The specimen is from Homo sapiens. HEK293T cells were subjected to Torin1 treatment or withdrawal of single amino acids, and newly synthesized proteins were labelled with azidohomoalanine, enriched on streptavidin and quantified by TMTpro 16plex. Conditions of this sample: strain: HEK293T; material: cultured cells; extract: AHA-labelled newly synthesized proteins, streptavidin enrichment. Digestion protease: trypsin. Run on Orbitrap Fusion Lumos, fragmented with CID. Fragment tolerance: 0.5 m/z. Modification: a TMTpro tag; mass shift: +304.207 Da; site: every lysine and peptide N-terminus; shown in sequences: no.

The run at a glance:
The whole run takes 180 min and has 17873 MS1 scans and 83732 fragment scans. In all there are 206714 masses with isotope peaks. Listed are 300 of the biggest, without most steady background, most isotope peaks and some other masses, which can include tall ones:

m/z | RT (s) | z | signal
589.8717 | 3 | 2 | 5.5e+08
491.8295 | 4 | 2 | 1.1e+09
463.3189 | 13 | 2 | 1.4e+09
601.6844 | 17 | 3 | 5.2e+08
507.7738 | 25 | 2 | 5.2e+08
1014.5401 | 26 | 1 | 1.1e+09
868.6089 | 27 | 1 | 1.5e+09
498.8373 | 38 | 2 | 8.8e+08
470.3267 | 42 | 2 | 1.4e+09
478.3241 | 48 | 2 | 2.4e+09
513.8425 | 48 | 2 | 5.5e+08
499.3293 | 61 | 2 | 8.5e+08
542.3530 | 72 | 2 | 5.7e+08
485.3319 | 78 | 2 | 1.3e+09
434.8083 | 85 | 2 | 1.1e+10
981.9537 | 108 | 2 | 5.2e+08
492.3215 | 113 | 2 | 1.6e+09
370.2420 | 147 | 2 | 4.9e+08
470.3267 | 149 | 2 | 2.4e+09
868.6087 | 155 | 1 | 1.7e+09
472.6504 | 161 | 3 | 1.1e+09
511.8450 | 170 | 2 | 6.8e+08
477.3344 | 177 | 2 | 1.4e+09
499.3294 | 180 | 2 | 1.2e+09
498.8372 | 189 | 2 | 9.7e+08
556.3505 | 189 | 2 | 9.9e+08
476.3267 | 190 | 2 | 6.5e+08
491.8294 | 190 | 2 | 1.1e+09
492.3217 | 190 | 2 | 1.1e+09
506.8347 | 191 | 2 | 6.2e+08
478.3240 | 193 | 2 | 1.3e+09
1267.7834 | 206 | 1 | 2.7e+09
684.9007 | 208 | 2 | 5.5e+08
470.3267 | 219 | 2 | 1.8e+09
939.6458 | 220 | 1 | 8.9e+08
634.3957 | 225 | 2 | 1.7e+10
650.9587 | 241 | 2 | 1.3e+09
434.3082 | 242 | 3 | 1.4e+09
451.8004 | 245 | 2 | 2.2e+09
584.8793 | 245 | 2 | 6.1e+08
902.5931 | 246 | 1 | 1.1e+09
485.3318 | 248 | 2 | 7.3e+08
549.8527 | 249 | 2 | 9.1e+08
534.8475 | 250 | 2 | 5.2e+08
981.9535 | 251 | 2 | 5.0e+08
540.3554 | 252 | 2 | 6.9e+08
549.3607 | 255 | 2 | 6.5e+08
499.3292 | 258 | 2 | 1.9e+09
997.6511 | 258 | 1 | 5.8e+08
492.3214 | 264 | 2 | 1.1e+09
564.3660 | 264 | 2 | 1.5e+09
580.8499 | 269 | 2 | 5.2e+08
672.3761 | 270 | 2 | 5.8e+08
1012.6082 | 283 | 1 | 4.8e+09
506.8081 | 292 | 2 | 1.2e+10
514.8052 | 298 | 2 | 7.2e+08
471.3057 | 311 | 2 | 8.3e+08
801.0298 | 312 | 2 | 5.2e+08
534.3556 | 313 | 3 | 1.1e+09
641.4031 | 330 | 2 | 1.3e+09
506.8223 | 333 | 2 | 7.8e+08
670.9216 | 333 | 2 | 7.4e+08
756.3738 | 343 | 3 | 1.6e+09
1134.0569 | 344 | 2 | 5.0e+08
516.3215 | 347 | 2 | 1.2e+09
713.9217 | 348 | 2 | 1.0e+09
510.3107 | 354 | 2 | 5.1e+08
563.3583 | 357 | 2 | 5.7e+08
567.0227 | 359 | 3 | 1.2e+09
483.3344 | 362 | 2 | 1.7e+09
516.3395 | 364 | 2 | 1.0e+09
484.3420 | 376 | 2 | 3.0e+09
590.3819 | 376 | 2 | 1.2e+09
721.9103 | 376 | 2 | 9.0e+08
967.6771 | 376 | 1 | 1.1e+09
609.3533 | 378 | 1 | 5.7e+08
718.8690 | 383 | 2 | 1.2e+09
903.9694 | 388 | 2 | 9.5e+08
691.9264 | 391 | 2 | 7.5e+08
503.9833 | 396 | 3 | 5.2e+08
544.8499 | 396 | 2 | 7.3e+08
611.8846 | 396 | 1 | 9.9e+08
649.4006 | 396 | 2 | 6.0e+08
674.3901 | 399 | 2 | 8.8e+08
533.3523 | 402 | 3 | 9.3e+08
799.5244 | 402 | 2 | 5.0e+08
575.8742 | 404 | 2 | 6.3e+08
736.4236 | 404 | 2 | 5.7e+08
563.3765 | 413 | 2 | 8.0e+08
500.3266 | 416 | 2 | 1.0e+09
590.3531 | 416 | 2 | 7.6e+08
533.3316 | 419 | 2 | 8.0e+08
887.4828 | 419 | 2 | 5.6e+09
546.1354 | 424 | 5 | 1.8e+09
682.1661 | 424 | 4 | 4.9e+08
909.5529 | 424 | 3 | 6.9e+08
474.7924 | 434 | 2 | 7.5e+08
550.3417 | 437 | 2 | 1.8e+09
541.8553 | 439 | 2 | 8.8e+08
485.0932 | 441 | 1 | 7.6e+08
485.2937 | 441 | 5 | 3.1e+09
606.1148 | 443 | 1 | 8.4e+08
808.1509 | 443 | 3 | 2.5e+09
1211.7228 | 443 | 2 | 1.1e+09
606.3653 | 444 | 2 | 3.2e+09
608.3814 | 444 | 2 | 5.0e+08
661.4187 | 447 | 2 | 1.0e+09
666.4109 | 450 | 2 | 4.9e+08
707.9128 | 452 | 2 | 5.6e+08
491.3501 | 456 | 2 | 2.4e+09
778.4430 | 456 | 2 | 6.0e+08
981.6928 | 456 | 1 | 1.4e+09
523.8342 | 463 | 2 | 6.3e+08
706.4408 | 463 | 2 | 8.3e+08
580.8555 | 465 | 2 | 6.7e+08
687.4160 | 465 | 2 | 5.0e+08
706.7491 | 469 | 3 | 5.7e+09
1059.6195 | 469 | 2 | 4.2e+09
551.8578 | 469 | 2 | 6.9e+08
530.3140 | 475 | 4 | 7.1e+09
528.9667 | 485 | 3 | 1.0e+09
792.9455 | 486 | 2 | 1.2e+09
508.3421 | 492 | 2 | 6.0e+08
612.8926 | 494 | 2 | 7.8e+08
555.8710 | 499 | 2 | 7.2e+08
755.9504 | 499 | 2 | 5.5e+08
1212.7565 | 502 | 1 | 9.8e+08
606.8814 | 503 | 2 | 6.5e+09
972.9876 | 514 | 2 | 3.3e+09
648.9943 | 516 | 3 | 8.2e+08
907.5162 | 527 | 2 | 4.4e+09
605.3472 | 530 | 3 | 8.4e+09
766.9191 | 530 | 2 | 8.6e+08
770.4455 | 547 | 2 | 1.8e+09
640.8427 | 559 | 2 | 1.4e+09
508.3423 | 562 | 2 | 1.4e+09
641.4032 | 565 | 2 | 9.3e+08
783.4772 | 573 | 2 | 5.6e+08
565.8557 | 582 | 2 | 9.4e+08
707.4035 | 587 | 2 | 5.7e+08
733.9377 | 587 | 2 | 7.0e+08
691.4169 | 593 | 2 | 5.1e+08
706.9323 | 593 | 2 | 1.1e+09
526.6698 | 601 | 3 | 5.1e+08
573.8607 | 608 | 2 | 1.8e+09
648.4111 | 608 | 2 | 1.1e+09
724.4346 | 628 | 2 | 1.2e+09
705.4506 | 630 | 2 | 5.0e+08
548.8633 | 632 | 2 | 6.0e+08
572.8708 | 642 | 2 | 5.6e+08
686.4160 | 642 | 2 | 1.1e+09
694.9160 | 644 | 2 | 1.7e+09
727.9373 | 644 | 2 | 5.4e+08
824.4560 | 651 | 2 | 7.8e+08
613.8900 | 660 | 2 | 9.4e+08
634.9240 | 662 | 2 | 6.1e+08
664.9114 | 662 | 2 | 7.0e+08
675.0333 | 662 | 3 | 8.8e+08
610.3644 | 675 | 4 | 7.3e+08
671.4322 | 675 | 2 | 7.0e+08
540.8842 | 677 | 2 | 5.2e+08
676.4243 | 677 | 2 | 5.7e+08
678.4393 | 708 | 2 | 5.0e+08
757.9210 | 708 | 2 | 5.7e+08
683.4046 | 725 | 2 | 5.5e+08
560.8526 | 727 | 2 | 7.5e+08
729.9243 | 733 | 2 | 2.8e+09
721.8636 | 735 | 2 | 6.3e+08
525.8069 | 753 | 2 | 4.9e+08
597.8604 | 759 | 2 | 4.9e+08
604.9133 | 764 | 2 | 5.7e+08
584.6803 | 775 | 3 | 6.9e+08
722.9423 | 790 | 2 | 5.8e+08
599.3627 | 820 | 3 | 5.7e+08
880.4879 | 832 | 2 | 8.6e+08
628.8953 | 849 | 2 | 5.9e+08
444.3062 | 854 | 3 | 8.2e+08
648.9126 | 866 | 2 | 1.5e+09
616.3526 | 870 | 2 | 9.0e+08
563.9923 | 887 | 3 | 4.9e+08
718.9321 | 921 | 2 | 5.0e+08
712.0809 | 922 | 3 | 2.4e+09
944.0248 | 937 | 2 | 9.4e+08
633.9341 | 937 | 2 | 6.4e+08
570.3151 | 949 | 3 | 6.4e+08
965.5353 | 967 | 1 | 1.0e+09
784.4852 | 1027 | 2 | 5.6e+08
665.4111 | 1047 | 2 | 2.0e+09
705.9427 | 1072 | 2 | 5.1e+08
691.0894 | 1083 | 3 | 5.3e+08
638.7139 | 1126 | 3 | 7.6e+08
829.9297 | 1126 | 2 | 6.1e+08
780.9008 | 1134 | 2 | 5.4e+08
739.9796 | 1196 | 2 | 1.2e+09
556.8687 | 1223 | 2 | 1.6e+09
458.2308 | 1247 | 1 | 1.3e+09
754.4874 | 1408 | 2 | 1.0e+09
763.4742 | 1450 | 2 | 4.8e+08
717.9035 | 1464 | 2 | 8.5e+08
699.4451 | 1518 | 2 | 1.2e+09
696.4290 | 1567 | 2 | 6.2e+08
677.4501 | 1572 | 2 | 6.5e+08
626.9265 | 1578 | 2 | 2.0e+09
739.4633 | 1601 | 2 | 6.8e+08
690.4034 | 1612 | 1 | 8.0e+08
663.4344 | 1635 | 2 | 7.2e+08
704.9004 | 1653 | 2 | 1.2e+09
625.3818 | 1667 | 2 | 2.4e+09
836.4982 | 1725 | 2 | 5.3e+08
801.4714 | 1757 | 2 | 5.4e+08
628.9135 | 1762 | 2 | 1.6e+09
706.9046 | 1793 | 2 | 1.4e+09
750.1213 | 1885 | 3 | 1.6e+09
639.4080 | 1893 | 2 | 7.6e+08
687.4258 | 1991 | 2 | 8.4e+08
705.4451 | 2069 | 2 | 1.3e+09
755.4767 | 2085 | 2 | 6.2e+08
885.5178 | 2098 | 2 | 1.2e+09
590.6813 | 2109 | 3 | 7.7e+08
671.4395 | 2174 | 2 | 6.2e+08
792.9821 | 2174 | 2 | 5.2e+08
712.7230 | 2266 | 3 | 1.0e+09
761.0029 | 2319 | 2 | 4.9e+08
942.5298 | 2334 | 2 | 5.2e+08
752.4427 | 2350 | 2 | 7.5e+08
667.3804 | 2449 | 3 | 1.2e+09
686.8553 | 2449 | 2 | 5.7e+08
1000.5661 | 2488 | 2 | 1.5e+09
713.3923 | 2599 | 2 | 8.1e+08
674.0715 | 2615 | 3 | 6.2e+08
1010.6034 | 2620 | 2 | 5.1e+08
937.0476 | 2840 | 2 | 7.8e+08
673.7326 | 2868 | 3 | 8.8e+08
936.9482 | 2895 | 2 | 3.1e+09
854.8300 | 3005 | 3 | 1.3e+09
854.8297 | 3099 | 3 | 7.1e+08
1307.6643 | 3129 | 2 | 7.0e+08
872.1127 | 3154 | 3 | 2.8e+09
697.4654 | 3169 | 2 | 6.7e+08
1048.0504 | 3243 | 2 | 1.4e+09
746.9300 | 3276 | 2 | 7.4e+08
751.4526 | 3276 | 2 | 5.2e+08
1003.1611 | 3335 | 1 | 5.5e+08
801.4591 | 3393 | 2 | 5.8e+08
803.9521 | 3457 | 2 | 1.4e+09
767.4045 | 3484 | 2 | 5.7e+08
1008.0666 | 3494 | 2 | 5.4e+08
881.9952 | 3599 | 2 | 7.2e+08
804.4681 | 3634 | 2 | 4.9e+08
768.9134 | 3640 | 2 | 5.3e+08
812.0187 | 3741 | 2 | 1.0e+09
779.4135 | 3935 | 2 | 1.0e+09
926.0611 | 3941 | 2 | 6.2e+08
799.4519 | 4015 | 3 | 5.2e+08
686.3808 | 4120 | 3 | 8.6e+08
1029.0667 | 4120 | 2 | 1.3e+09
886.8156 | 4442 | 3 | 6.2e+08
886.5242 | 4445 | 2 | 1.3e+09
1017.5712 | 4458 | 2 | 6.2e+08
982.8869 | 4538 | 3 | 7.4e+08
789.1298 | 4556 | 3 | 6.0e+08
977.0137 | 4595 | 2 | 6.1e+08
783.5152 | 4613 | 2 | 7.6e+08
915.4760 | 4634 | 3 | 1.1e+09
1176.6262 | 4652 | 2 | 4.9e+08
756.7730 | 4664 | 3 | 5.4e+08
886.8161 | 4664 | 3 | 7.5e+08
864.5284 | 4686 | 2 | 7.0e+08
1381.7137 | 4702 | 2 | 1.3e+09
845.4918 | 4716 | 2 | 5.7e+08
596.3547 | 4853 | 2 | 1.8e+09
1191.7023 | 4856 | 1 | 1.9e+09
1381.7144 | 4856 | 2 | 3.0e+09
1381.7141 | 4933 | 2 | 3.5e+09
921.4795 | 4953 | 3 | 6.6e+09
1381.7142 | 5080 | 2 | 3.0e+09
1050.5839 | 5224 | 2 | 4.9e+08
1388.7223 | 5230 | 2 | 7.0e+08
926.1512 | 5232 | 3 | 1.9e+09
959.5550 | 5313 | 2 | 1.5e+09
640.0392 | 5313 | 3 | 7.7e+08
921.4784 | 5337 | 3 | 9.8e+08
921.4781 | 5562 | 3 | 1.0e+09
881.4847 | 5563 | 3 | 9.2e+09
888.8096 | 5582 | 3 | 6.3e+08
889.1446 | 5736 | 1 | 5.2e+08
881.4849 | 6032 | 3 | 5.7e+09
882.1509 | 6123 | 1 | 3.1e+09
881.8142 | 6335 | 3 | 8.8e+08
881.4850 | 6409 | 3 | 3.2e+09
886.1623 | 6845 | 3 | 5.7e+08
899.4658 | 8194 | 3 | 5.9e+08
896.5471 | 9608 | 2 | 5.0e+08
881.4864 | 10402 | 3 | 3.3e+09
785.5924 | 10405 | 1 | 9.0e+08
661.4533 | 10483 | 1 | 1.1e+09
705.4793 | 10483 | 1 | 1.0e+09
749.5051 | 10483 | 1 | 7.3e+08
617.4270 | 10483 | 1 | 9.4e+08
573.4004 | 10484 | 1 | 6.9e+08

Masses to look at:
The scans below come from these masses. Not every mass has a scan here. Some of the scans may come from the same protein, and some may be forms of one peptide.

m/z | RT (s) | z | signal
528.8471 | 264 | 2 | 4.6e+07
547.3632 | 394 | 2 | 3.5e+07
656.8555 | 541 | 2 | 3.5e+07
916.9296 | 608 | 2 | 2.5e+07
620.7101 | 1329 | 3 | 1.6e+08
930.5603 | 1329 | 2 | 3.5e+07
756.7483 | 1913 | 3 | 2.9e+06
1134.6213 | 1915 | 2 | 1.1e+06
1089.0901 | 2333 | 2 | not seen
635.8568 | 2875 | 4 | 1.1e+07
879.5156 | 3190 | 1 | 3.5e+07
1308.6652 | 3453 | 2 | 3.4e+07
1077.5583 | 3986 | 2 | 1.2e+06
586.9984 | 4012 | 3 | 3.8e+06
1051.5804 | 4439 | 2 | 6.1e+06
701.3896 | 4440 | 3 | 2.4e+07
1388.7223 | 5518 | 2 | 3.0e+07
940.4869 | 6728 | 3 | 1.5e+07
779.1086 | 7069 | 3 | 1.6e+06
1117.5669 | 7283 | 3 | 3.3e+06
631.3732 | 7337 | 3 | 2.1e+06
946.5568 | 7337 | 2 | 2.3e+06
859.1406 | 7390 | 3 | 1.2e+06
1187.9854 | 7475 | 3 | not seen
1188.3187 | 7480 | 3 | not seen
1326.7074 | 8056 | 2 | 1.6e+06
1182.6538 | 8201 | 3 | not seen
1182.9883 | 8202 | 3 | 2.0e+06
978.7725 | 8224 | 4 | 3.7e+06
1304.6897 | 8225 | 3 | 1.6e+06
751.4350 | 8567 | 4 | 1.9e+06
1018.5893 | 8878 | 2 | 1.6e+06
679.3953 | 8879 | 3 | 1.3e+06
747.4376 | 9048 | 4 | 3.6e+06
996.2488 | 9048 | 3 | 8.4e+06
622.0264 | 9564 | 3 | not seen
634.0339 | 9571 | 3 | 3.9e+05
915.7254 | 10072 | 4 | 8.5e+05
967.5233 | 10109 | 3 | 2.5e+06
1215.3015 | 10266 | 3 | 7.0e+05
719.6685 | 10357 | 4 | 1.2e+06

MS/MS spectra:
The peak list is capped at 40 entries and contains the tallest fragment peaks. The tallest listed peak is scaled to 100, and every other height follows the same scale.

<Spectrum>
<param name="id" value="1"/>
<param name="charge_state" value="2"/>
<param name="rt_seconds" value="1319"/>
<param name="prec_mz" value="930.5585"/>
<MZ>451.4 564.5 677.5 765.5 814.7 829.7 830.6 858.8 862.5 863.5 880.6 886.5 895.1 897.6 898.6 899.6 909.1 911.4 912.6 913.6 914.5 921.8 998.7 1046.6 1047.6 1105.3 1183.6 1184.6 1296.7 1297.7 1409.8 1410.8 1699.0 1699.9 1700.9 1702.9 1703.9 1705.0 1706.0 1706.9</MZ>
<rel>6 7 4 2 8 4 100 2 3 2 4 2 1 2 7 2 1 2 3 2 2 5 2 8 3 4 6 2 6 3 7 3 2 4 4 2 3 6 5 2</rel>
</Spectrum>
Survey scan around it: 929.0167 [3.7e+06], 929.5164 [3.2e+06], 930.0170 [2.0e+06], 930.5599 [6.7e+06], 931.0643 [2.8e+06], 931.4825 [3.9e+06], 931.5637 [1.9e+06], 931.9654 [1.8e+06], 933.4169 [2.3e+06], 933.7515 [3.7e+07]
Marked peaks: 451.4 = y1, 564.5 = y2, 677.5 = y3, 814.7 = y4, 998.7 = y6, 862.5 = b6, 1046.6 = b8, 1183.6 = b9, 1296.7 = b10, 1409.8 = b11, 921.8 = parent-H2O++, 863.5 = b6 isotope, 1047.6 = b8 isotope, 1184.6 = b9 isotope, 1297.7 = b10 isotope, 1410.8 = b11 isotope
Match: GSGNLEAIHIIK 90%

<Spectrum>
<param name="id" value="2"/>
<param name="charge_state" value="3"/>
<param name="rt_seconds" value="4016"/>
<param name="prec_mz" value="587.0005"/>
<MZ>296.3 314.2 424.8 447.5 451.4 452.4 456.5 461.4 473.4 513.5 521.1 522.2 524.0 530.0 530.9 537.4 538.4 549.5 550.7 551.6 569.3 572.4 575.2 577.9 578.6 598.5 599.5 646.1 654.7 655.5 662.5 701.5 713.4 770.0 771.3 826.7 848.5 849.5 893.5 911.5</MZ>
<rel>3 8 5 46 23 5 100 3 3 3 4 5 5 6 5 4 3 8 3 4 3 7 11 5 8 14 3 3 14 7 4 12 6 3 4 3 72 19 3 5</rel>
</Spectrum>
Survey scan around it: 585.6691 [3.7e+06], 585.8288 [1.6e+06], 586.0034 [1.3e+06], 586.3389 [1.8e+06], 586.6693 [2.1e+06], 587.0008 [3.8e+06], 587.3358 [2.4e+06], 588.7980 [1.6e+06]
Marked peaks: 451.4 = y1, 598.5 = y2, 713.4 = y3, 911.5 = y5, 456.5 = y5++, 530.0 = y6++, 473.4 = b2, 701.5 = b4, 848.5 = b5, 424.8 = b5++, 654.7 = b9++, 893.5 = y5-H2O, 447.5 = y5-H2O++, 452.4 = y1 isotope, 599.5 = y2 isotope, 849.5 = b5 isotope
Match: APDLFPTDFK 99%

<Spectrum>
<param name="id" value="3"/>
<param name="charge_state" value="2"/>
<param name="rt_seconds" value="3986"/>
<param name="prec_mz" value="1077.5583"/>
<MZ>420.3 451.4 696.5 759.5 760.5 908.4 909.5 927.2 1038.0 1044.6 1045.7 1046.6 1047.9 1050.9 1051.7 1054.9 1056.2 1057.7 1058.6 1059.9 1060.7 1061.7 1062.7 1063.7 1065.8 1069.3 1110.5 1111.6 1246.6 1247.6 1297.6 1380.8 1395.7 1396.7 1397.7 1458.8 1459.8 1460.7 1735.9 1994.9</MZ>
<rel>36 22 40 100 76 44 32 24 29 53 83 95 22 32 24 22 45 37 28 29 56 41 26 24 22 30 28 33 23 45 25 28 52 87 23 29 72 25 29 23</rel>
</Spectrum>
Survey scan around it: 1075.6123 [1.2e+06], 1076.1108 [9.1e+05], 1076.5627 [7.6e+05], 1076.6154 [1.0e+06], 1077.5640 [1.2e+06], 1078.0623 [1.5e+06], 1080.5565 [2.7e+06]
Marked peaks: 759.5 = y7, 1044.6 = y9, 1246.6 = y11, 1458.8 = y13, 420.3 = b1, 696.5 = b3, 908.4 = b5, 1110.5 = b7, 1395.7 = b9, 451.4 = y4-NH3, 909.5 = b5 isotope
Match: DLYPDSDWVPPPPPVR 90%

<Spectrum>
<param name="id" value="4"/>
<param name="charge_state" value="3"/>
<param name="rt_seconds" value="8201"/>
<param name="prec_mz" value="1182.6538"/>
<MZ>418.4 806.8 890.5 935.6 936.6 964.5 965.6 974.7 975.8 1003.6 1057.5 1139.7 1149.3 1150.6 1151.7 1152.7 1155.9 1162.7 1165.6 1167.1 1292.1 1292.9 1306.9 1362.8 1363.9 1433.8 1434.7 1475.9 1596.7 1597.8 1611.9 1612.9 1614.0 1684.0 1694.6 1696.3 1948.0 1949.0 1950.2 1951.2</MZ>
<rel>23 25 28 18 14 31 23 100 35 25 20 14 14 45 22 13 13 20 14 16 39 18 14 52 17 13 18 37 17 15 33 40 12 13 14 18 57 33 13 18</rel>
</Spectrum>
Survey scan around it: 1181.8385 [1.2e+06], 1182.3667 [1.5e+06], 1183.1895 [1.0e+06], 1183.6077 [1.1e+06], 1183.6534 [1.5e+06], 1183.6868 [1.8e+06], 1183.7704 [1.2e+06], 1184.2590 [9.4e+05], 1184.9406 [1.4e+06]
Marked peaks: 935.6 = y9, 1611.9 = y12, 806.8 = y12++, 1057.5 = y17++, 1292.1 = y21++, 964.5 = b6, 1150.6 = b7, 1433.8 = b10, 1596.7 = b11, 936.6 = y9 isotope, 965.6 = b6 isotope, 1151.7 = b7 isotope, 1597.8 = b11 isotope, 1612.9 = y12 isotope
Match: MAVDQDWPSVYPVAAPFKPSAVPLPVR 60%

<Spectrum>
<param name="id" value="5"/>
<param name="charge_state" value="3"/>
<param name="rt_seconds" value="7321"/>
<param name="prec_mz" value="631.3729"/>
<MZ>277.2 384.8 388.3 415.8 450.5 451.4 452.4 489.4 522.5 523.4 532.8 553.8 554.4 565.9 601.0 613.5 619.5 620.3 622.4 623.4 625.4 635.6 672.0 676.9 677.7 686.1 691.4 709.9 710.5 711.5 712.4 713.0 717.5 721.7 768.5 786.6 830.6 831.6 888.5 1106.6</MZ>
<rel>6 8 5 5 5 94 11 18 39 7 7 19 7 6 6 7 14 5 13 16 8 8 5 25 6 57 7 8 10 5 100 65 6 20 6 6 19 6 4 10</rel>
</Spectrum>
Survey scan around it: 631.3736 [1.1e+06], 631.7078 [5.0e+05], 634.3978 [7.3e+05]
Marked peaks: 451.4 = y1, 522.5 = y2, 623.4 = y3, 786.6 = y4, 717.5 = b4, 830.6 = b5, 415.8 = b5++, 489.4 = b6++, 1106.6 = b7, 553.8 = b7++, 635.6 = b8++, 686.1 = b9++, 721.7 = b10++, 768.5 = y4-H2O, 676.9 = b9-H2O++, 712.4 = b10-H2O++, 625.4 = parent-H2O+++, 452.4 = y1 isotope, 523.4 = y2 isotope, 831.6 = b5 isotope
Match: IIADIFEYTAK 99%

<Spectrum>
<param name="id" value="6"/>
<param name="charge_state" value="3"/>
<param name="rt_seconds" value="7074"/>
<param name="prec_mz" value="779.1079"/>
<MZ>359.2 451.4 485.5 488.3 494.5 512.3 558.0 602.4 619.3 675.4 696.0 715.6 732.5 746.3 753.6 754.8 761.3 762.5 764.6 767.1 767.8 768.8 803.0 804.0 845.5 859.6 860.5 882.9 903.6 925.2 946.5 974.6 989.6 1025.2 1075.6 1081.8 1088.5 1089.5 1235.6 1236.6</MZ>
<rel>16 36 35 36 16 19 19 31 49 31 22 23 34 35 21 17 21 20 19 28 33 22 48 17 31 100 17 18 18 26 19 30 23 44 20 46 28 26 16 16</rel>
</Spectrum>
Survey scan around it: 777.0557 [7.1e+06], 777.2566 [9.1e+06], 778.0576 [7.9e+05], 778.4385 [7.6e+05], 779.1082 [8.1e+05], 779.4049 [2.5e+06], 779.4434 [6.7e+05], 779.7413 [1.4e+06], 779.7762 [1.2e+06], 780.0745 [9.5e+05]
Marked peaks: 512.3 = y4, 675.4 = y5, 1088.5 = y9, 1235.6 = y10, 602.4 = b3, 715.6 = b4, 494.5 = b7++ or y4-H2O, 903.6 = y7 or b14-H2O++
Match: LALIGQSLFGQEVYSHLR 90%

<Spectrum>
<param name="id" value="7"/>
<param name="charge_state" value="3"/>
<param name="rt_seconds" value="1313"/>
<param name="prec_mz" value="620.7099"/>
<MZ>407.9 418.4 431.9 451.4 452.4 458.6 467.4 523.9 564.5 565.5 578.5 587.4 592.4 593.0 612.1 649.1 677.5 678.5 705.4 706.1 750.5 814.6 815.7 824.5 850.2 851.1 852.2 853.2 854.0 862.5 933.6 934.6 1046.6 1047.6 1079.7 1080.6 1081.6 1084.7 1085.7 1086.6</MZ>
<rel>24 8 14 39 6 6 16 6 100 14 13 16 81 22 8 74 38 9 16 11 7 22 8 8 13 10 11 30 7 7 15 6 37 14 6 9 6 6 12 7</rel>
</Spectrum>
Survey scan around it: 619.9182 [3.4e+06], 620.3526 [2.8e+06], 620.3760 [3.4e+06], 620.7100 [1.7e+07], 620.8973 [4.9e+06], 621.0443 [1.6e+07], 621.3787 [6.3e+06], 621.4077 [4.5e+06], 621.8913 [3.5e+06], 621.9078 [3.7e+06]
Same neutral mass as scan 1, at another charge and at about the same time. Recurring here: that scan's b6, b8, y1, y2, y3 and y4.
Marked peaks: 451.4 = y1, 564.5 = y2, 677.5 = y3, 814.6 = y4, 407.9 = y4++, 862.5 = b6, 431.9 = b6++, 933.6 = b7, 467.4 = b7++, 1046.6 = b8, 523.9 = b8++, 592.4 = b9++, 649.1 = b10++, 612.1 = y8-H2O++, 705.4 = b11++ or a5, 452.4 = y1 isotope, 565.5 = y2 isotope, 678.5 = y3 isotope, 815.7 = y4 isotope, 934.6 = b7 isotope, 1047.6 = b8 isotope
Match: GSGNLEAIHIIK 99%

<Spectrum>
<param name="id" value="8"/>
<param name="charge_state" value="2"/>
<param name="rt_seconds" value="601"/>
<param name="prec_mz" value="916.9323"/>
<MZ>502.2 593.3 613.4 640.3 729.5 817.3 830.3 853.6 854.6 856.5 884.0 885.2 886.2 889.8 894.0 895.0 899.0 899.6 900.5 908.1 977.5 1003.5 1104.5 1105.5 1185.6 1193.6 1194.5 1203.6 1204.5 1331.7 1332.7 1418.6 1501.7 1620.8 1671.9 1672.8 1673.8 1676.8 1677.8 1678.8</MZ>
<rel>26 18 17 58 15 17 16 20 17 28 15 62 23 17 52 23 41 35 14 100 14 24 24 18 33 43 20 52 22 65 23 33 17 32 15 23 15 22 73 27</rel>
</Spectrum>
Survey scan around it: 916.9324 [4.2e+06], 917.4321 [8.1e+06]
Marked peaks: 502.2 = y5, 729.5 = y7, 830.3 = y8, 977.5 = y9, 1193.6 = y11, 640.3 = b3, 856.5 = b5, 1003.5 = b6, 1104.5 = b7, 1203.6 = b8, 1331.7 = b9, 1418.6 = b10, 1620.8 = b12, 1677.8 = b13, 613.4 = y6-NH3, 1185.6 = b8-H2O, 1501.7 = b11-H2O, 908.1 = parent-H2O++, 1105.5 = b7 isotope, 1194.5 = y11 isotope, 1204.5 = b8 isotope, 1332.7 = b9 isotope, 1678.8 = b13 isotope
Match: YGDSEFTVQSTTGH 99%

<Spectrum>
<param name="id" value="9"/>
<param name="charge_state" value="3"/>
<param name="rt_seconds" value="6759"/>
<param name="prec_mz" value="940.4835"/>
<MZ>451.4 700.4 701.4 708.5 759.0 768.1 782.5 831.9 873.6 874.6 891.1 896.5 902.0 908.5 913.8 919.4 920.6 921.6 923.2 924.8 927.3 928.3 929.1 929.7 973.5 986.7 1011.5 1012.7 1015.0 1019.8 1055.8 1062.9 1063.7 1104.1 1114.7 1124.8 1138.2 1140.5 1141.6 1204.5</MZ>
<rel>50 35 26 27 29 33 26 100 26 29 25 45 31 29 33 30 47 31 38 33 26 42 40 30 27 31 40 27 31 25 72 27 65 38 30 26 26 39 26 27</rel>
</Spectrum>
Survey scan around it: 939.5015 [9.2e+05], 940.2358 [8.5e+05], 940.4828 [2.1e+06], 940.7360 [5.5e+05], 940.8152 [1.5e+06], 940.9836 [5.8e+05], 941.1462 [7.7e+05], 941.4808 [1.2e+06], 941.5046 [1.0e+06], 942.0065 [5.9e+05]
Marked peaks: 451.4 = y1, 782.5 = y4, 896.5 = y5, 1011.5 = y6, 1140.5 = y7, 873.6 = b5, 986.7 = b6, 1114.7 = b7, 1019.8 = b14++, 1062.9 = b15++, 908.5 = y12-H2O++, 1141.6 = y7 isotope
Match: ELLNVIQDYTWEDNSDEK 90%

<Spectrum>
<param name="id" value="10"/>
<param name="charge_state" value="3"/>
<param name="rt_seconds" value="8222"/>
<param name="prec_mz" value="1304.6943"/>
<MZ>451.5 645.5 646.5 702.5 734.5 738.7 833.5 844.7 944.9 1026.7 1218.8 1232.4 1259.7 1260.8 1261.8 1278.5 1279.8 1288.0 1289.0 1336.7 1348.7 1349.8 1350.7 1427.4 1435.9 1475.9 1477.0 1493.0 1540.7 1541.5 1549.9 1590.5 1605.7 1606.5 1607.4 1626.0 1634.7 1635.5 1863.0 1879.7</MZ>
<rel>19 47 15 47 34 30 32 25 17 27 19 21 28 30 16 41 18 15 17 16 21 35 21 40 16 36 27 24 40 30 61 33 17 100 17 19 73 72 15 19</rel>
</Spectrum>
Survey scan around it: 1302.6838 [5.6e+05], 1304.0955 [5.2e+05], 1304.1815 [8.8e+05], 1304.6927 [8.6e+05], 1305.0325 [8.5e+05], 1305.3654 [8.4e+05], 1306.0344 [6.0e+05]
Marked peaks: 451.5 = y1, 645.5 = y3, 702.5 = y4, 1336.7 = y9, 1540.7 = y21++, 734.5 = b4, 833.5 = b5, 1475.9 = b8, 738.7 = b8++, 844.7 = b10++, 944.9 = b12++, 1232.4 = b16++, 1289.0 = b17++, 1605.7 = b22++, 1634.7 = b23++, 1279.8 = b17-H2O++, 646.5 = y3 isotope, 1477.0 = b8 isotope
Match: EGQDVPLKPDAEYPEWLFEMNLGPPK 90%

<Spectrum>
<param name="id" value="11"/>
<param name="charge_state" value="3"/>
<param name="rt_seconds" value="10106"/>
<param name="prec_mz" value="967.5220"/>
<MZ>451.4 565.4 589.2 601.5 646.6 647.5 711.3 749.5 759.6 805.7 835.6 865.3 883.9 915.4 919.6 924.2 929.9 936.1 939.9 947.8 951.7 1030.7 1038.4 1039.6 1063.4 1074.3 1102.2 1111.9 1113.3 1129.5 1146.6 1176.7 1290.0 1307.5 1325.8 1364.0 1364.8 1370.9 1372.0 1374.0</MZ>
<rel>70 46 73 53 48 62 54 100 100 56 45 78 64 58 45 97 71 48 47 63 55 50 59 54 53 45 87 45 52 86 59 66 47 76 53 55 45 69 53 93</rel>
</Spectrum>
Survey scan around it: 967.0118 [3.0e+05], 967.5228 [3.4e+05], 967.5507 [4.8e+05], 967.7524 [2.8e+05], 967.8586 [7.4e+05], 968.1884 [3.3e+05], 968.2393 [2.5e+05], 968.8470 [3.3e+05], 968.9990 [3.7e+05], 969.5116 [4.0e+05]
Marked peaks: 1038.4 = y8, 451.4 = y11+++, 646.6 = y16+++, 835.6 = b5, 1364.0 = b21++, 1307.5 = b20++ or b9
Match: TSLTQETELLESLLQEVEHQLR 60%

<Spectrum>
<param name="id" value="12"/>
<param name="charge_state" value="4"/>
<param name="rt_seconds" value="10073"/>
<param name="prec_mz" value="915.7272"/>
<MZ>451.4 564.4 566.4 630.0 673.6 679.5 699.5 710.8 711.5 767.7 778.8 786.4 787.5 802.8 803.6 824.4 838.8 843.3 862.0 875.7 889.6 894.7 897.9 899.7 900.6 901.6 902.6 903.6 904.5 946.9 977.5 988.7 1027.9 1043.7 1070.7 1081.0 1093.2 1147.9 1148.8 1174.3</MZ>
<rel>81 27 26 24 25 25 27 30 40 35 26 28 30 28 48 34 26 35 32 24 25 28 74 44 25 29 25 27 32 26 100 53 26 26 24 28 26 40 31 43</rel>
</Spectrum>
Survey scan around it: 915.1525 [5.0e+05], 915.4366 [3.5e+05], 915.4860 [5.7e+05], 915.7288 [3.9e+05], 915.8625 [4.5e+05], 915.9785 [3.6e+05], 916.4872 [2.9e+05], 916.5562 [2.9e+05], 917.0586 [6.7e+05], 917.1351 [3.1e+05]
Marked peaks: 451.4 = y1, 566.4 = y2, 564.4 = y7++, 899.7 = y13++, 1027.9 = y15++, 904.5 = b6, 988.7 = b16++, 1081.0 = b18++, 1174.3 = b19++, 1043.7 = b17-H2O++
Match: STNLLAAETASLEEQLQGWGEVMLM(ox)ADK 65%; else STNLLAAETASLEEQLQGWGEVM(ox)LMADK 25%

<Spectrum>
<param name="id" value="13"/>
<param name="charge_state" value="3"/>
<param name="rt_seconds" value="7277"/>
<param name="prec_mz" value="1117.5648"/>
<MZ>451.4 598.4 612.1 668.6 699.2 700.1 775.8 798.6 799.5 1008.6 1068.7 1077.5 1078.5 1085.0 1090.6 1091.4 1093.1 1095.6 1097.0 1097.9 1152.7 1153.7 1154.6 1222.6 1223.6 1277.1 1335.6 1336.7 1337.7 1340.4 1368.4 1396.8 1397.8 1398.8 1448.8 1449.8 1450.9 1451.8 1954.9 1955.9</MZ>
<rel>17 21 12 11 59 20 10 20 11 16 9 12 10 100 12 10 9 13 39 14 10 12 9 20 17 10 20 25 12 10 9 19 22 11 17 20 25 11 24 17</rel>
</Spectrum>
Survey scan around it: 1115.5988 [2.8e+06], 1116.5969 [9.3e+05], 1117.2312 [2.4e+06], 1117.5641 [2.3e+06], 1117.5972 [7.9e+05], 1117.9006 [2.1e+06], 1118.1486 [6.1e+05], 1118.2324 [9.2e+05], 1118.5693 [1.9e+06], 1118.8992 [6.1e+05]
Marked peaks: 451.4 = y1, 598.4 = y2, 798.6 = y4, 1095.6 = y7, 1152.7 = y8, 1396.8 = y10, 699.2 = y10++, 1222.6 = b8, 1335.6 = b9, 668.6 = b9++, 1448.8 = b10, 1090.6 = b17-H2O++, 799.5 = y4 isotope, 1223.6 = b8 isotope
Match: QNQDAFDVIITDSSDPM(ox)GPAESLFK with an M+1 precursor 60%; else Q(deam)NQDAFDVIITDSSDPM(ox)GPAESLFK 10%; else QN(deam)QDAFDVIITDSSDPM(ox)GPAESLFK 10%; else QNQ(deam)DAFDVIITDSSDPM(ox)GPAESLFK 5%

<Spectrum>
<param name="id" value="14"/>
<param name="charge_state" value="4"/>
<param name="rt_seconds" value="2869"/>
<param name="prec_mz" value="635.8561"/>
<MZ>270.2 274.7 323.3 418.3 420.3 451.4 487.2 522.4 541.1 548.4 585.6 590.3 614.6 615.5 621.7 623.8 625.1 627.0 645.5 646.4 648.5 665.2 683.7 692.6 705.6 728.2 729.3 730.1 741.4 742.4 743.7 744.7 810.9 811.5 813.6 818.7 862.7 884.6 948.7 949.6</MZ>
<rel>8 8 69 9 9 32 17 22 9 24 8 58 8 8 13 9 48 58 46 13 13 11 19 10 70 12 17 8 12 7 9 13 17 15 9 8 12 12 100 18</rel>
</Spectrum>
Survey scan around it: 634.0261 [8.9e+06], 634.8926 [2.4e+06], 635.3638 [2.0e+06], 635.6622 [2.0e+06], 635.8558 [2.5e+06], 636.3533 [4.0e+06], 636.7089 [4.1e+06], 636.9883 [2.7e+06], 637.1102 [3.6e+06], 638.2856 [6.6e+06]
Marked peaks: 451.4 = y1, 548.4 = y2, 645.5 = y3, 323.3 = y3++, 744.7 = y10++, 862.7 = y12++, 648.5 = b10++, 705.6 = b11++, 810.9 = b13++, 884.6 = b14++, 948.7 = b15++, 646.4 = y3 isotope
Match: SPAGSIVHELNPNFQPPK 99%

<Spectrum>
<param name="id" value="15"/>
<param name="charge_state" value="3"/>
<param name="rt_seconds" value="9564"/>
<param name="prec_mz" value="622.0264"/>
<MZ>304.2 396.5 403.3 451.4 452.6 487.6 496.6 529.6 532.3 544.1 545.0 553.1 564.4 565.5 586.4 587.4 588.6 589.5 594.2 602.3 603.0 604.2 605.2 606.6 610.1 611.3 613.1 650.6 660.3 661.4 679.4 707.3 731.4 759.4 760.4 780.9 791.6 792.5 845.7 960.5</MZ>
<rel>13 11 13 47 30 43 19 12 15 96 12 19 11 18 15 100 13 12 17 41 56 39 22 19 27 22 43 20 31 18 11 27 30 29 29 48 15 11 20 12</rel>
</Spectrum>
Marked peaks: 304.2 = y2, 403.3 = y3, 532.3 = y4, 760.4 = y6, 960.5 = y8, 594.2 = y10++, 791.6 = b4, 496.6 = b6++, 553.1 = b7++, 602.3 = b8++, 731.4 = b10++, 780.9 = b11++, 845.7 = b12++, 660.3 = b3-H2O, 487.6 = b6-H2O++, 544.1 = b7-H2O++
Match: LMELISLVQ(deam)EVER 60%; else LMELISLVQEVER with an M+1 precursor 30%

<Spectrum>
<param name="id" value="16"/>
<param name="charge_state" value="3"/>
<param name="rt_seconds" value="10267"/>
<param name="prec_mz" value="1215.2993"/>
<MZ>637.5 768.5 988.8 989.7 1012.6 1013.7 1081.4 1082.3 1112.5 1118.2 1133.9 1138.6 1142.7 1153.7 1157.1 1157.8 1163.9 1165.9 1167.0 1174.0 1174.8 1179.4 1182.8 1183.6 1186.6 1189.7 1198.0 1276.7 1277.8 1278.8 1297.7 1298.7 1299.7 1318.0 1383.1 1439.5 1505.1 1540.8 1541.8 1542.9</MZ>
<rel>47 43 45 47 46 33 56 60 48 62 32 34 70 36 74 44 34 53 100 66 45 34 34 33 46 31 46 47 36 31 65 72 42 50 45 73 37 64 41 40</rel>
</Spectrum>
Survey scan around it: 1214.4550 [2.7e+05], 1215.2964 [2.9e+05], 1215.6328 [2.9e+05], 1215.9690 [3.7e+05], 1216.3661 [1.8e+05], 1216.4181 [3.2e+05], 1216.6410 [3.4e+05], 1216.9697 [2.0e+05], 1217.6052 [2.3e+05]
Marked peaks: 637.5 = y3, 768.5 = y4, 1012.6 = y6, 1297.7 = y9, 1540.8 = y11, 1276.7 = b10, 988.8 = b16++, 1081.4 = b18++, 1174.0 = b19++, 1013.7 = y6 isotope, 1277.8 = b10 isotope, 1541.8 = y11 isotope
Match: STNLLAAETASLEEQLQGWGEVMLMADK 60%

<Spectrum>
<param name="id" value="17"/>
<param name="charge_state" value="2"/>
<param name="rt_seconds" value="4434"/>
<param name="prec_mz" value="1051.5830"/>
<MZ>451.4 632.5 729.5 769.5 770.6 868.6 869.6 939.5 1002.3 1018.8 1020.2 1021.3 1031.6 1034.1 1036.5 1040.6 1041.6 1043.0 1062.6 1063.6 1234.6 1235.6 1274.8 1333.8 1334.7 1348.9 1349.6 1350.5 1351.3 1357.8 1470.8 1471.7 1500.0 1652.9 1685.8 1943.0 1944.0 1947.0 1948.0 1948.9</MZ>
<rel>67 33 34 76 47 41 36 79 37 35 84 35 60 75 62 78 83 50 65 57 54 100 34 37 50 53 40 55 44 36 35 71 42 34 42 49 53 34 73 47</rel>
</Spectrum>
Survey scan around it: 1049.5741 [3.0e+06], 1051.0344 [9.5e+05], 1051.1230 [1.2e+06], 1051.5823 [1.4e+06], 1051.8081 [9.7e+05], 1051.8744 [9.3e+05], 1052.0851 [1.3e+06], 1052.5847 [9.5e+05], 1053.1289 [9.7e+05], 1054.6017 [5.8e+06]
Marked peaks: 451.4 = y1, 729.5 = y3, 1062.6 = y6, 1234.6 = y8, 1333.8 = y9, 1470.8 = y10, 632.5 = b3, 769.5 = b4, 868.6 = b5, 1040.6 = b7, 770.6 = b4 isotope
Match: LTLHVGDGFEFMK 99%

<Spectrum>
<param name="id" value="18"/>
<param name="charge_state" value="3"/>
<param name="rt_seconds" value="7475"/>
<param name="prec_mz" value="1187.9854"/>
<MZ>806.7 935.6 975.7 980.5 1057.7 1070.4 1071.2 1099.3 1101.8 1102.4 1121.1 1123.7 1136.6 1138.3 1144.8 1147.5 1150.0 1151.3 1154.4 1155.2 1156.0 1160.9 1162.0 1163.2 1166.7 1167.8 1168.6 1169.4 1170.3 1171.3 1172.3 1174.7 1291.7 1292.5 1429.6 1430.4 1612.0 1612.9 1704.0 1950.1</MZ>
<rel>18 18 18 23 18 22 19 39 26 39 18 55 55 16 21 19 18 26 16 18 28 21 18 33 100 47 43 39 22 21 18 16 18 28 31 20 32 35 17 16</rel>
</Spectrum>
Marked peaks: 935.6 = y9, 1612.0 = y12, 806.7 = y12++, 1950.1 = y16, 975.7 = y16++, 1150.0 = y19++, 1291.7 = y21++, 980.5 = b6, 1166.7 = b7, 1612.9 = b11, 1167.8 = b7 isotope
Match: M(ox)AVDQDWPSVYPVAAPFKPSAVPLPVR 60%

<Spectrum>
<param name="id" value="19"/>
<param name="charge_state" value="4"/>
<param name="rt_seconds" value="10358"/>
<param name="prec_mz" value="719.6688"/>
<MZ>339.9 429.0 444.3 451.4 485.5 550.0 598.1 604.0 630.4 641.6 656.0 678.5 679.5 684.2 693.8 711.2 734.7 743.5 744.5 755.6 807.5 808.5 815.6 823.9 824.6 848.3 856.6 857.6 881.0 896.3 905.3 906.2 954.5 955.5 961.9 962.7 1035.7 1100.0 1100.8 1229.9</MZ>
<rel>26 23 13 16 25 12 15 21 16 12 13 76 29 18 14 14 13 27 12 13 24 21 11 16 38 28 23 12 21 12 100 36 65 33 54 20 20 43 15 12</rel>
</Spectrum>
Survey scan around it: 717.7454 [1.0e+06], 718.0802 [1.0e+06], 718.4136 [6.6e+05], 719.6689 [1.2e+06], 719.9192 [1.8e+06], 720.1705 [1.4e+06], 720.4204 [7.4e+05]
Marked peaks: 444.3 = y4, 678.5 = y6, 339.9 = y6++, 807.5 = y7, 954.5 = y8, 755.6 = y13++, 823.9 = y14++, 630.4 = b3, 743.5 = b4, 856.6 = b5, 429.0 = b5++, 485.5 = b6++, 684.2 = b9++, 734.7 = b10++, 848.3 = b12++, 905.3 = b13++, 961.9 = b14++, 1100.0 = b16++, 896.3 = b13-H2O++, 1229.9 = b8 or y21++, 679.5 = y6 isotope, 744.5 = b4 isotope, 857.6 = b5 isotope, 955.5 = y8 isotope
Match: LPDLIIFLHTLNNIFEPHVAVR 99%

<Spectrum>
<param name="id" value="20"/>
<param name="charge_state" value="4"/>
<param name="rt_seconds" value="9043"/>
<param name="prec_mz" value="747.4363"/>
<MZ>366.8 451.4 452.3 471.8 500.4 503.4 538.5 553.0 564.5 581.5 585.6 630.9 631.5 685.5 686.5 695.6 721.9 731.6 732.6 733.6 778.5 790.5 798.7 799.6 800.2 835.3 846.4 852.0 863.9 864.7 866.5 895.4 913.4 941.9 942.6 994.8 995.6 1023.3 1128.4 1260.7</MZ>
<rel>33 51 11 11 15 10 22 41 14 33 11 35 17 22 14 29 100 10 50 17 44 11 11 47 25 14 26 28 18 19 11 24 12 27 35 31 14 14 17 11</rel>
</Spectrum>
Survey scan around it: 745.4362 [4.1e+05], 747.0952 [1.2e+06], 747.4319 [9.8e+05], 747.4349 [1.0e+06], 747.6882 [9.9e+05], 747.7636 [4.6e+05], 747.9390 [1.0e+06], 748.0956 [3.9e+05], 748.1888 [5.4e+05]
Marked peaks: 451.4 = y1, 564.5 = y2, 732.6 = y4, 366.8 = y4++, 942.6 = y6, 471.8 = y6++, 585.6 = y9++, 799.6 = y13++, 863.9 = y14++, 913.4 = y15++, 941.9 = y16++, 790.5 = b4, 553.0 = b7++, 581.5 = b8++, 1260.7 = b9, 630.9 = b9++, 695.6 = b10++, 994.8 = b16++, 1023.3 = b17++, 1128.4 = b19++, 778.5 = b12-H2O++, 835.3 = b13-H2O++, 452.3 = y1 isotope, 733.6 = y4 isotope
Match: IVSWSQVGVEPSIMGIGPIPAIK 99%

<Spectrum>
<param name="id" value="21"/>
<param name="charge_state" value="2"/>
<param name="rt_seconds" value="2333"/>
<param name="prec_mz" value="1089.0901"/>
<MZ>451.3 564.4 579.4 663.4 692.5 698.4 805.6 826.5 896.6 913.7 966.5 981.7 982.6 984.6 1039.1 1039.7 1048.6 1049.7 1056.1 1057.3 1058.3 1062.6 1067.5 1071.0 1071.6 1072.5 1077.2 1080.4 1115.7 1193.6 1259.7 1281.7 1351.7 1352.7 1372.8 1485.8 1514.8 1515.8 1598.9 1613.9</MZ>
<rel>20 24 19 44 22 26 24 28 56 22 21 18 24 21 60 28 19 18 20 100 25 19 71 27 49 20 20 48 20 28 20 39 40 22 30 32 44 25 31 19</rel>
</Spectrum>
Marked peaks: 698.4 = y6, 896.6 = y8, 1193.6 = y11, 1351.7 = y13, 1514.8 = y14, 1613.9 = y15, 564.4 = b3, 663.4 = b4, 826.5 = b5, 913.7 = b6, 984.6 = b7, 1281.7 = b10, 966.5 = b7-H2O, 1080.4 = parent-H2O++, 1352.7 = y13 isotope, 1515.8 = y14 isotope
Match: STAVYSATPVPTPSLPER 90%

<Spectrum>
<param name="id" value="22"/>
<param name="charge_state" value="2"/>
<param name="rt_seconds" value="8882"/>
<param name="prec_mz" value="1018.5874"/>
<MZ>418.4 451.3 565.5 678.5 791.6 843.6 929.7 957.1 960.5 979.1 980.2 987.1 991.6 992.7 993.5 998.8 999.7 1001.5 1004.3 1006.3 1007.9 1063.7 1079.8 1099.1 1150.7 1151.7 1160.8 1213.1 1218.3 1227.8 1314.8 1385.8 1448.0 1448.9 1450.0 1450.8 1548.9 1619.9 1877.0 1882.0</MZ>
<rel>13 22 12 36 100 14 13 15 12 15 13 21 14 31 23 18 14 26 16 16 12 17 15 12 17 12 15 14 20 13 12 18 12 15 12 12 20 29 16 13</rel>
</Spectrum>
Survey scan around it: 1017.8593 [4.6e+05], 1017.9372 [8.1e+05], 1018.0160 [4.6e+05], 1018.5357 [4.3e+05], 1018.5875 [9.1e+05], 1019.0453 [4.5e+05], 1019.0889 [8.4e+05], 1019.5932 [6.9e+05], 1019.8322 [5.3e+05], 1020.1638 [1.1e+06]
Marked peaks: 418.4 = b1, 1079.8 = b7, 1150.7 = b8, 1448.0 = b11, 1548.9 = a12, 1151.7 = b8 isotope
Match: LAYAENIALLAETALR 90%

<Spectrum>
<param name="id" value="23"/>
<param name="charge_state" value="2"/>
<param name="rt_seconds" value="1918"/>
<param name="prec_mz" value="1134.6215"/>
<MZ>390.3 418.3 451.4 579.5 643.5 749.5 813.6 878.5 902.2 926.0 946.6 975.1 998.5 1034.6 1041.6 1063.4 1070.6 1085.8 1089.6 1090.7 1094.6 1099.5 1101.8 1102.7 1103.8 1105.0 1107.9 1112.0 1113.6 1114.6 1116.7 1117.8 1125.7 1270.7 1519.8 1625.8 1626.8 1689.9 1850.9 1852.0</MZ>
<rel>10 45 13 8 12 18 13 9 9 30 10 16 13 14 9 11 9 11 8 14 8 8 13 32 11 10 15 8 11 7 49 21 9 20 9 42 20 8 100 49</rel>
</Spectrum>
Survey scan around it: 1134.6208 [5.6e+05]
Marked peaks: 451.4 = y1, 579.5 = y2, 749.5 = y4, 878.5 = y5, 1041.6 = y6, 1270.7 = y9, 1625.8 = y12, 813.6 = y12++, 1850.9 = y14, 926.0 = y14++, 418.3 = b1, 643.5 = b3, 998.5 = b6, 1519.8 = b11, 1689.9 = b13, 390.3 = a1, 1125.7 = parent-H2O++, 1626.8 = y12 isotope, 1852.0 = y14 isotope
Match: IPQPEEGATYEGIQK 95%

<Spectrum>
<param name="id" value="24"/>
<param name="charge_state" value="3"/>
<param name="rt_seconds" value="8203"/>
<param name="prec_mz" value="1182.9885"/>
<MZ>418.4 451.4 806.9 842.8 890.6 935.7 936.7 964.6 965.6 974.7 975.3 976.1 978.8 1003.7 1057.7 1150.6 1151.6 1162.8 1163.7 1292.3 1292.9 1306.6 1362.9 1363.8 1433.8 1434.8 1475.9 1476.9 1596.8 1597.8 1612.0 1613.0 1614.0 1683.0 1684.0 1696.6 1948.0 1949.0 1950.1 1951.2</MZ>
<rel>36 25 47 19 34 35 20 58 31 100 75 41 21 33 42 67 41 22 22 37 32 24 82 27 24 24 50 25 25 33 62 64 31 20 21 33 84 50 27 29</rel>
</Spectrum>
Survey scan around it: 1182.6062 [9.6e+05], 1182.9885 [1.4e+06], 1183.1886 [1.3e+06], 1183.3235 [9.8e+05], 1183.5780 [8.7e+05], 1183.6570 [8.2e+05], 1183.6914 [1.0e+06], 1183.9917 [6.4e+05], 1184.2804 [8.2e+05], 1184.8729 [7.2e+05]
Marked peaks: no ion series assigned
Match: no peptide assigned

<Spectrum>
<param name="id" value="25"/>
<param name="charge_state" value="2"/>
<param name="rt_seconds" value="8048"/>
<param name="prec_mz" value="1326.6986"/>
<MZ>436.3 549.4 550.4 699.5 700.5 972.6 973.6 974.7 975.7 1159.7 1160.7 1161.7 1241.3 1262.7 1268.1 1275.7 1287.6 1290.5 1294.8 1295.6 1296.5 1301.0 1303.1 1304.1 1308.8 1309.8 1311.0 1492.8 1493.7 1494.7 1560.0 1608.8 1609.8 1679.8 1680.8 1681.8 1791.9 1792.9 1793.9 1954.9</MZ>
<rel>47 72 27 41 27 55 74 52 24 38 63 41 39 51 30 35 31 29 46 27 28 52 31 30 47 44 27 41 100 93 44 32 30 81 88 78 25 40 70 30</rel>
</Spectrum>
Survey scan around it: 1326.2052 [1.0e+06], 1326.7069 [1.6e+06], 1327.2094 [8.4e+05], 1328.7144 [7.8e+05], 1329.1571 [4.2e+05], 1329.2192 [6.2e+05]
Marked peaks: 699.5 = y6, 972.6 = y9, 1493.7 = y14, 1608.8 = y15, 1679.8 = y16, 1792.9 = y17, 436.3 = b1, 549.4 = b2, 973.6 = b6, 1159.7 = b8, 550.4 = b2 isotope, 974.7 = b6 isotope, 1494.7 = y14 isotope, 1609.8 = y15 isotope
Match: MLPTIIADN(deam)AGYDSADLVAQLR 40%

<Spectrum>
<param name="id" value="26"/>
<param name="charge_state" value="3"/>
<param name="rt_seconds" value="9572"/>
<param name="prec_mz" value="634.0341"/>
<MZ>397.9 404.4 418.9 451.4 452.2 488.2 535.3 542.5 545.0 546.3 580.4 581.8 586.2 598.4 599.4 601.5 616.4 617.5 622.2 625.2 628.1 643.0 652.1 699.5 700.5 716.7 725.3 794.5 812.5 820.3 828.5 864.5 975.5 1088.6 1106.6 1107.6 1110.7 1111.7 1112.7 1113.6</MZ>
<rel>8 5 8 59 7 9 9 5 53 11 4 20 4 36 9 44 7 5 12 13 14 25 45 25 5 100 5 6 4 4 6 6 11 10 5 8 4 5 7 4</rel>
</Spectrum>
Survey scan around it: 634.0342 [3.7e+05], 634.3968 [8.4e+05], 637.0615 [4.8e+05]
Marked peaks: 451.4 = y1, 598.4 = y2, 699.5 = y3, 812.5 = y4, 828.5 = b4, 975.5 = b5, 488.2 = b5++, 1088.6 = b6, 545.0 = b6++, 601.5 = b7++, 652.1 = b8++, 725.3 = b9++, 580.4 = y2-H2O, 794.5 = y4-H2O, 643.0 = b8-H2O++, 716.7 = b9-H2O++, 628.1 = parent-H2O+++, 452.2 = y1 isotope, 599.4 = y2 isotope, 700.5 = y3 isotope
Match: NFFDFLLTFK 99%

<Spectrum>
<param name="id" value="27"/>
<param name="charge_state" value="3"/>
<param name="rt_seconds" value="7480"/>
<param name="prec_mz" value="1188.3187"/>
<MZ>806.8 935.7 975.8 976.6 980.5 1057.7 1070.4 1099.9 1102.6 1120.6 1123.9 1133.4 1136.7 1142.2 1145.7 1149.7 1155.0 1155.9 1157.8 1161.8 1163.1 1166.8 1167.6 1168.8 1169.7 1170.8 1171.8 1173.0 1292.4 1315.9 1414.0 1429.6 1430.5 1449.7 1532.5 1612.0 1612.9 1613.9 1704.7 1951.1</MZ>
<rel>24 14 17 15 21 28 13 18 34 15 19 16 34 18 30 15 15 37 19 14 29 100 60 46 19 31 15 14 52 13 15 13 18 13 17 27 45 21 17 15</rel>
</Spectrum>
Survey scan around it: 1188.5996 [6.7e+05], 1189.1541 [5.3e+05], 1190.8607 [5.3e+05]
Marked peaks: 935.7 = y9, 1612.0 = y12, 806.8 = y12++, 975.8 = y16++, 980.5 = b6, 1166.8 = b7, 1449.7 = b10, 1612.9 = b11, 1951.1 = b15, 1167.6 = b7 isotope, 1613.9 = b11 isotope
Match: M(ox)AVDQDWPSVYPVAAPFKPSAVPLPVR with an M+1 precursor 85%

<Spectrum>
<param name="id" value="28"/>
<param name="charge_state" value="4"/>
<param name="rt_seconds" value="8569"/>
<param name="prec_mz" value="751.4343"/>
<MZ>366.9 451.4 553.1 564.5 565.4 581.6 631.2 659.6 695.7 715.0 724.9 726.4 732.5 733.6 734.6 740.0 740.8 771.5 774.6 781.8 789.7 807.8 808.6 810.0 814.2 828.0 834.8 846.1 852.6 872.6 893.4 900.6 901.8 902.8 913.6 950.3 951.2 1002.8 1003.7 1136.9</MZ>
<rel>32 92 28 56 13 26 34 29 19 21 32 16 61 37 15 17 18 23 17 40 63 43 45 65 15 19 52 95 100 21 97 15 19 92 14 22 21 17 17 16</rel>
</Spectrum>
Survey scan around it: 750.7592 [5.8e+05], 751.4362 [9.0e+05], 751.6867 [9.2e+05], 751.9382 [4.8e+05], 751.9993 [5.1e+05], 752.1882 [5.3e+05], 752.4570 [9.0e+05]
Against scan 20, the neutral mass is about 15.99 Da heavier. Shared peaks include that scan's b7++, b8++, b10++, y1, y2, y4 and y4++. Shifted by that mass, divided by the ion's charge: that scan's b16++ to 1002.8, y13++ to 807.8, y16++ to 950.3.
Marked peaks: 451.4 = y1, 564.5 = y2, 732.5 = y4, 366.9 = y4++, 807.8 = y13++, 950.3 = y16++, 553.1 = b7++, 581.6 = b8++, 695.7 = b10++, 1002.8 = b16++, 565.4 = y2 isotope, 733.6 = y4 isotope
Match: IVSWSQVGVEPSIM(ox)GIGPIPAIK 90%

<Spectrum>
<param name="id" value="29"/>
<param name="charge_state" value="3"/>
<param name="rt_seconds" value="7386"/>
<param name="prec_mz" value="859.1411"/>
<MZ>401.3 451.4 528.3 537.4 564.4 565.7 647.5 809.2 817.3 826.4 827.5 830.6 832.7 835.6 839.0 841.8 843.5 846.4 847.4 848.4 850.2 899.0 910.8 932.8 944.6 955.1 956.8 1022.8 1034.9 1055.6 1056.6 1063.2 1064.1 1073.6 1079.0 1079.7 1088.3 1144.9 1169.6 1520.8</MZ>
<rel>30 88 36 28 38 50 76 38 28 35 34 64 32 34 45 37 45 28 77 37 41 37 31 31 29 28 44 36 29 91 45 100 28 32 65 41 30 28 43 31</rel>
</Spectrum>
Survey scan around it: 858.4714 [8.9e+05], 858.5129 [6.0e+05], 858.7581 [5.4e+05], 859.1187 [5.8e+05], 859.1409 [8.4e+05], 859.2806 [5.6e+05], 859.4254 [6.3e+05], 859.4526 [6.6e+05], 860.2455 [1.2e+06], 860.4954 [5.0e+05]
Marked peaks: 401.3 = y3, 1055.6 = y9, 1169.6 = y10, 944.6 = b6, 1073.6 = b7, 537.4 = b7++, 1520.8 = b11, 1088.3 = b17++, 1144.9 = b18++, 830.6 = y7 or b5, 1056.6 = y9 isotope
Match: LDLLANEGYLNPQNDTVILR 90%

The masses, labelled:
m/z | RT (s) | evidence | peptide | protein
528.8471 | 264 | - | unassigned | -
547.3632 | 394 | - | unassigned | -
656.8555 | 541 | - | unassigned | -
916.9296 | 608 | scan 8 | YGDSEFTVQSTTGH | HNRNPF
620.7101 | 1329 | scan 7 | GSGNLEAIHIIK | CCT2
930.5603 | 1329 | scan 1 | GSGNLEAIHIIK | CCT2
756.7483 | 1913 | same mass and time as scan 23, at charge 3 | IPQPEEGATYEGIQK | ALDH1L2 (or a close relative)
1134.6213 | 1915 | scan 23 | IPQPEEGATYEGIQK | ALDH1L2 (or a close relative)
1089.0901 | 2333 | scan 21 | STAVYSATPVPTPSLPER | MRPS35
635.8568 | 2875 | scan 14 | SPAGSIVHELNPNFQPPK | NARS1
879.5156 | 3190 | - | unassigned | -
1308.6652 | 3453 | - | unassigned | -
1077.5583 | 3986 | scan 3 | DLYPDSDWVPPPPPVR | RBM15
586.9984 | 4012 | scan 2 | APDLFPTDFK | GTF2B
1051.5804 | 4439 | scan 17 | LTLHVGDGFEFMK | SRM
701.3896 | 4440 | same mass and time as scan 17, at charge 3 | LTLHVGDGFEFMK | SRM
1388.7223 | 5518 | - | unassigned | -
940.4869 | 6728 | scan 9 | ELLNVIQDYTWEDNSDEK | VPS35L
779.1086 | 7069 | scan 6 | LALIGQSLFGQEVYSHLR | ALDH1L2
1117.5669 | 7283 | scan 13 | QNQDAFDVIITDSSDPM(ox)GPAESLFK with an M+1 precursor (modification uncertain) | SRM
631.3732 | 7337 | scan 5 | IIADIFEYTAK | MMUT
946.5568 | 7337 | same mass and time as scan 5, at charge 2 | IIADIFEYTAK | MMUT
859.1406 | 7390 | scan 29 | LDLLANEGYLNPQNDTVILR | TRIM37
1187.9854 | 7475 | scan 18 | M(ox)AVDQDWPSVYPVAAPFKPSAVPLPVR (uncertain) | MRPS35, if the peptide is right
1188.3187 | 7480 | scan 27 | M(ox)AVDQDWPSVYPVAAPFKPSAVPLPVR with an M+1 precursor | MRPS35
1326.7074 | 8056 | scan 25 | MLPTIIADN(deam)AGYDSADLVAQLR (only a guess) | CCT2, if the peptide is right
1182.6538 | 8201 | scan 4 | MAVDQDWPSVYPVAAPFKPSAVPLPVR (uncertain) | MRPS35, if the peptide is right
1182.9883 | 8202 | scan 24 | unassigned | -
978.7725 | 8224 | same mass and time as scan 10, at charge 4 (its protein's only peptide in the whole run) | EGQDVPLKPDAEYPEWLFEMNLGPPK | MRPL54 (rests on one peptide)
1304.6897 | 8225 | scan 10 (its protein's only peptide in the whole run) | EGQDVPLKPDAEYPEWLFEMNLGPPK | MRPL54 (rests on one peptide)
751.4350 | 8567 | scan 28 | IVSWSQVGVEPSIM(ox)GIGPIPAIK | ACAT2
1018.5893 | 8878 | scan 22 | LAYAENIALLAETALR | PIK3R4
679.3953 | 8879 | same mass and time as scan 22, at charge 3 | LAYAENIALLAETALR | PIK3R4
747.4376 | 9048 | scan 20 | IVSWSQVGVEPSIMGIGPIPAIK | ACAT2
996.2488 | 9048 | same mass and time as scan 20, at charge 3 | IVSWSQVGVEPSIMGIGPIPAIK | ACAT2
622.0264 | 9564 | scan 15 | LMELISLVQ(deam)EVER (uncertain) | TRIM37
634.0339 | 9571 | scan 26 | NFFDFLLTFK | VPS35L
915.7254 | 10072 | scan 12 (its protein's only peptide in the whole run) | STNLLAAETASLEEQLQGWGEVMLM(ox)ADK (site uncertain) | ARL6IP1 (rests on one peptide)
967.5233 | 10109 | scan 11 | TSLTQETELLESLLQEVEHQLR (uncertain) | TRIM37, if the peptide is right
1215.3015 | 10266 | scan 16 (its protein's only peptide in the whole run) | STNLLAAETASLEEQLQGWGEVMLMADK (uncertain) | ARL6IP1, if the peptide is right (rests on one peptide)
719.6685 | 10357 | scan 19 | LPDLIIFLHTLNNIFEPHVAVR | MRPS2

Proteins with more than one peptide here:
- Scans 6 and 23: 2 peptides of Mitochondrial 10-formyltetrahydrofolate dehydrogenase (ALDH1L2, Q3SY69). These scans cover residues 25-42 and 213-227 of its 923 residues. 1 of the peptides could also come from a close relative.
- Scans 9 and 26: 2 peptides of VPS35 endosomal protein-sorting factor-like (VPS35L, Q7Z3J2). These scans cover residues 357-366 and 800-817 of its 963 residues.
- Scans 13 and 17: 2 peptides of Spermidine synthase (SRM, P19623). These scans cover residues 149-186 of its 302 residues.
- Scans 15 and 29: 2 peptides of E3 ubiquitin-protein ligase TRIM37 (TRIM37, O94972). These scans cover residues 154-166 and 381-400 of its 964 residues. Scan 11 may belong here too.
- Scans 21 and 27: 2 peptides of Small ribosomal subunit protein mS35 (MRPS35, P82673). These scans cover residues 23-40 and 60-86 of its 323 residues. Scans 4 and 18 may belong here too.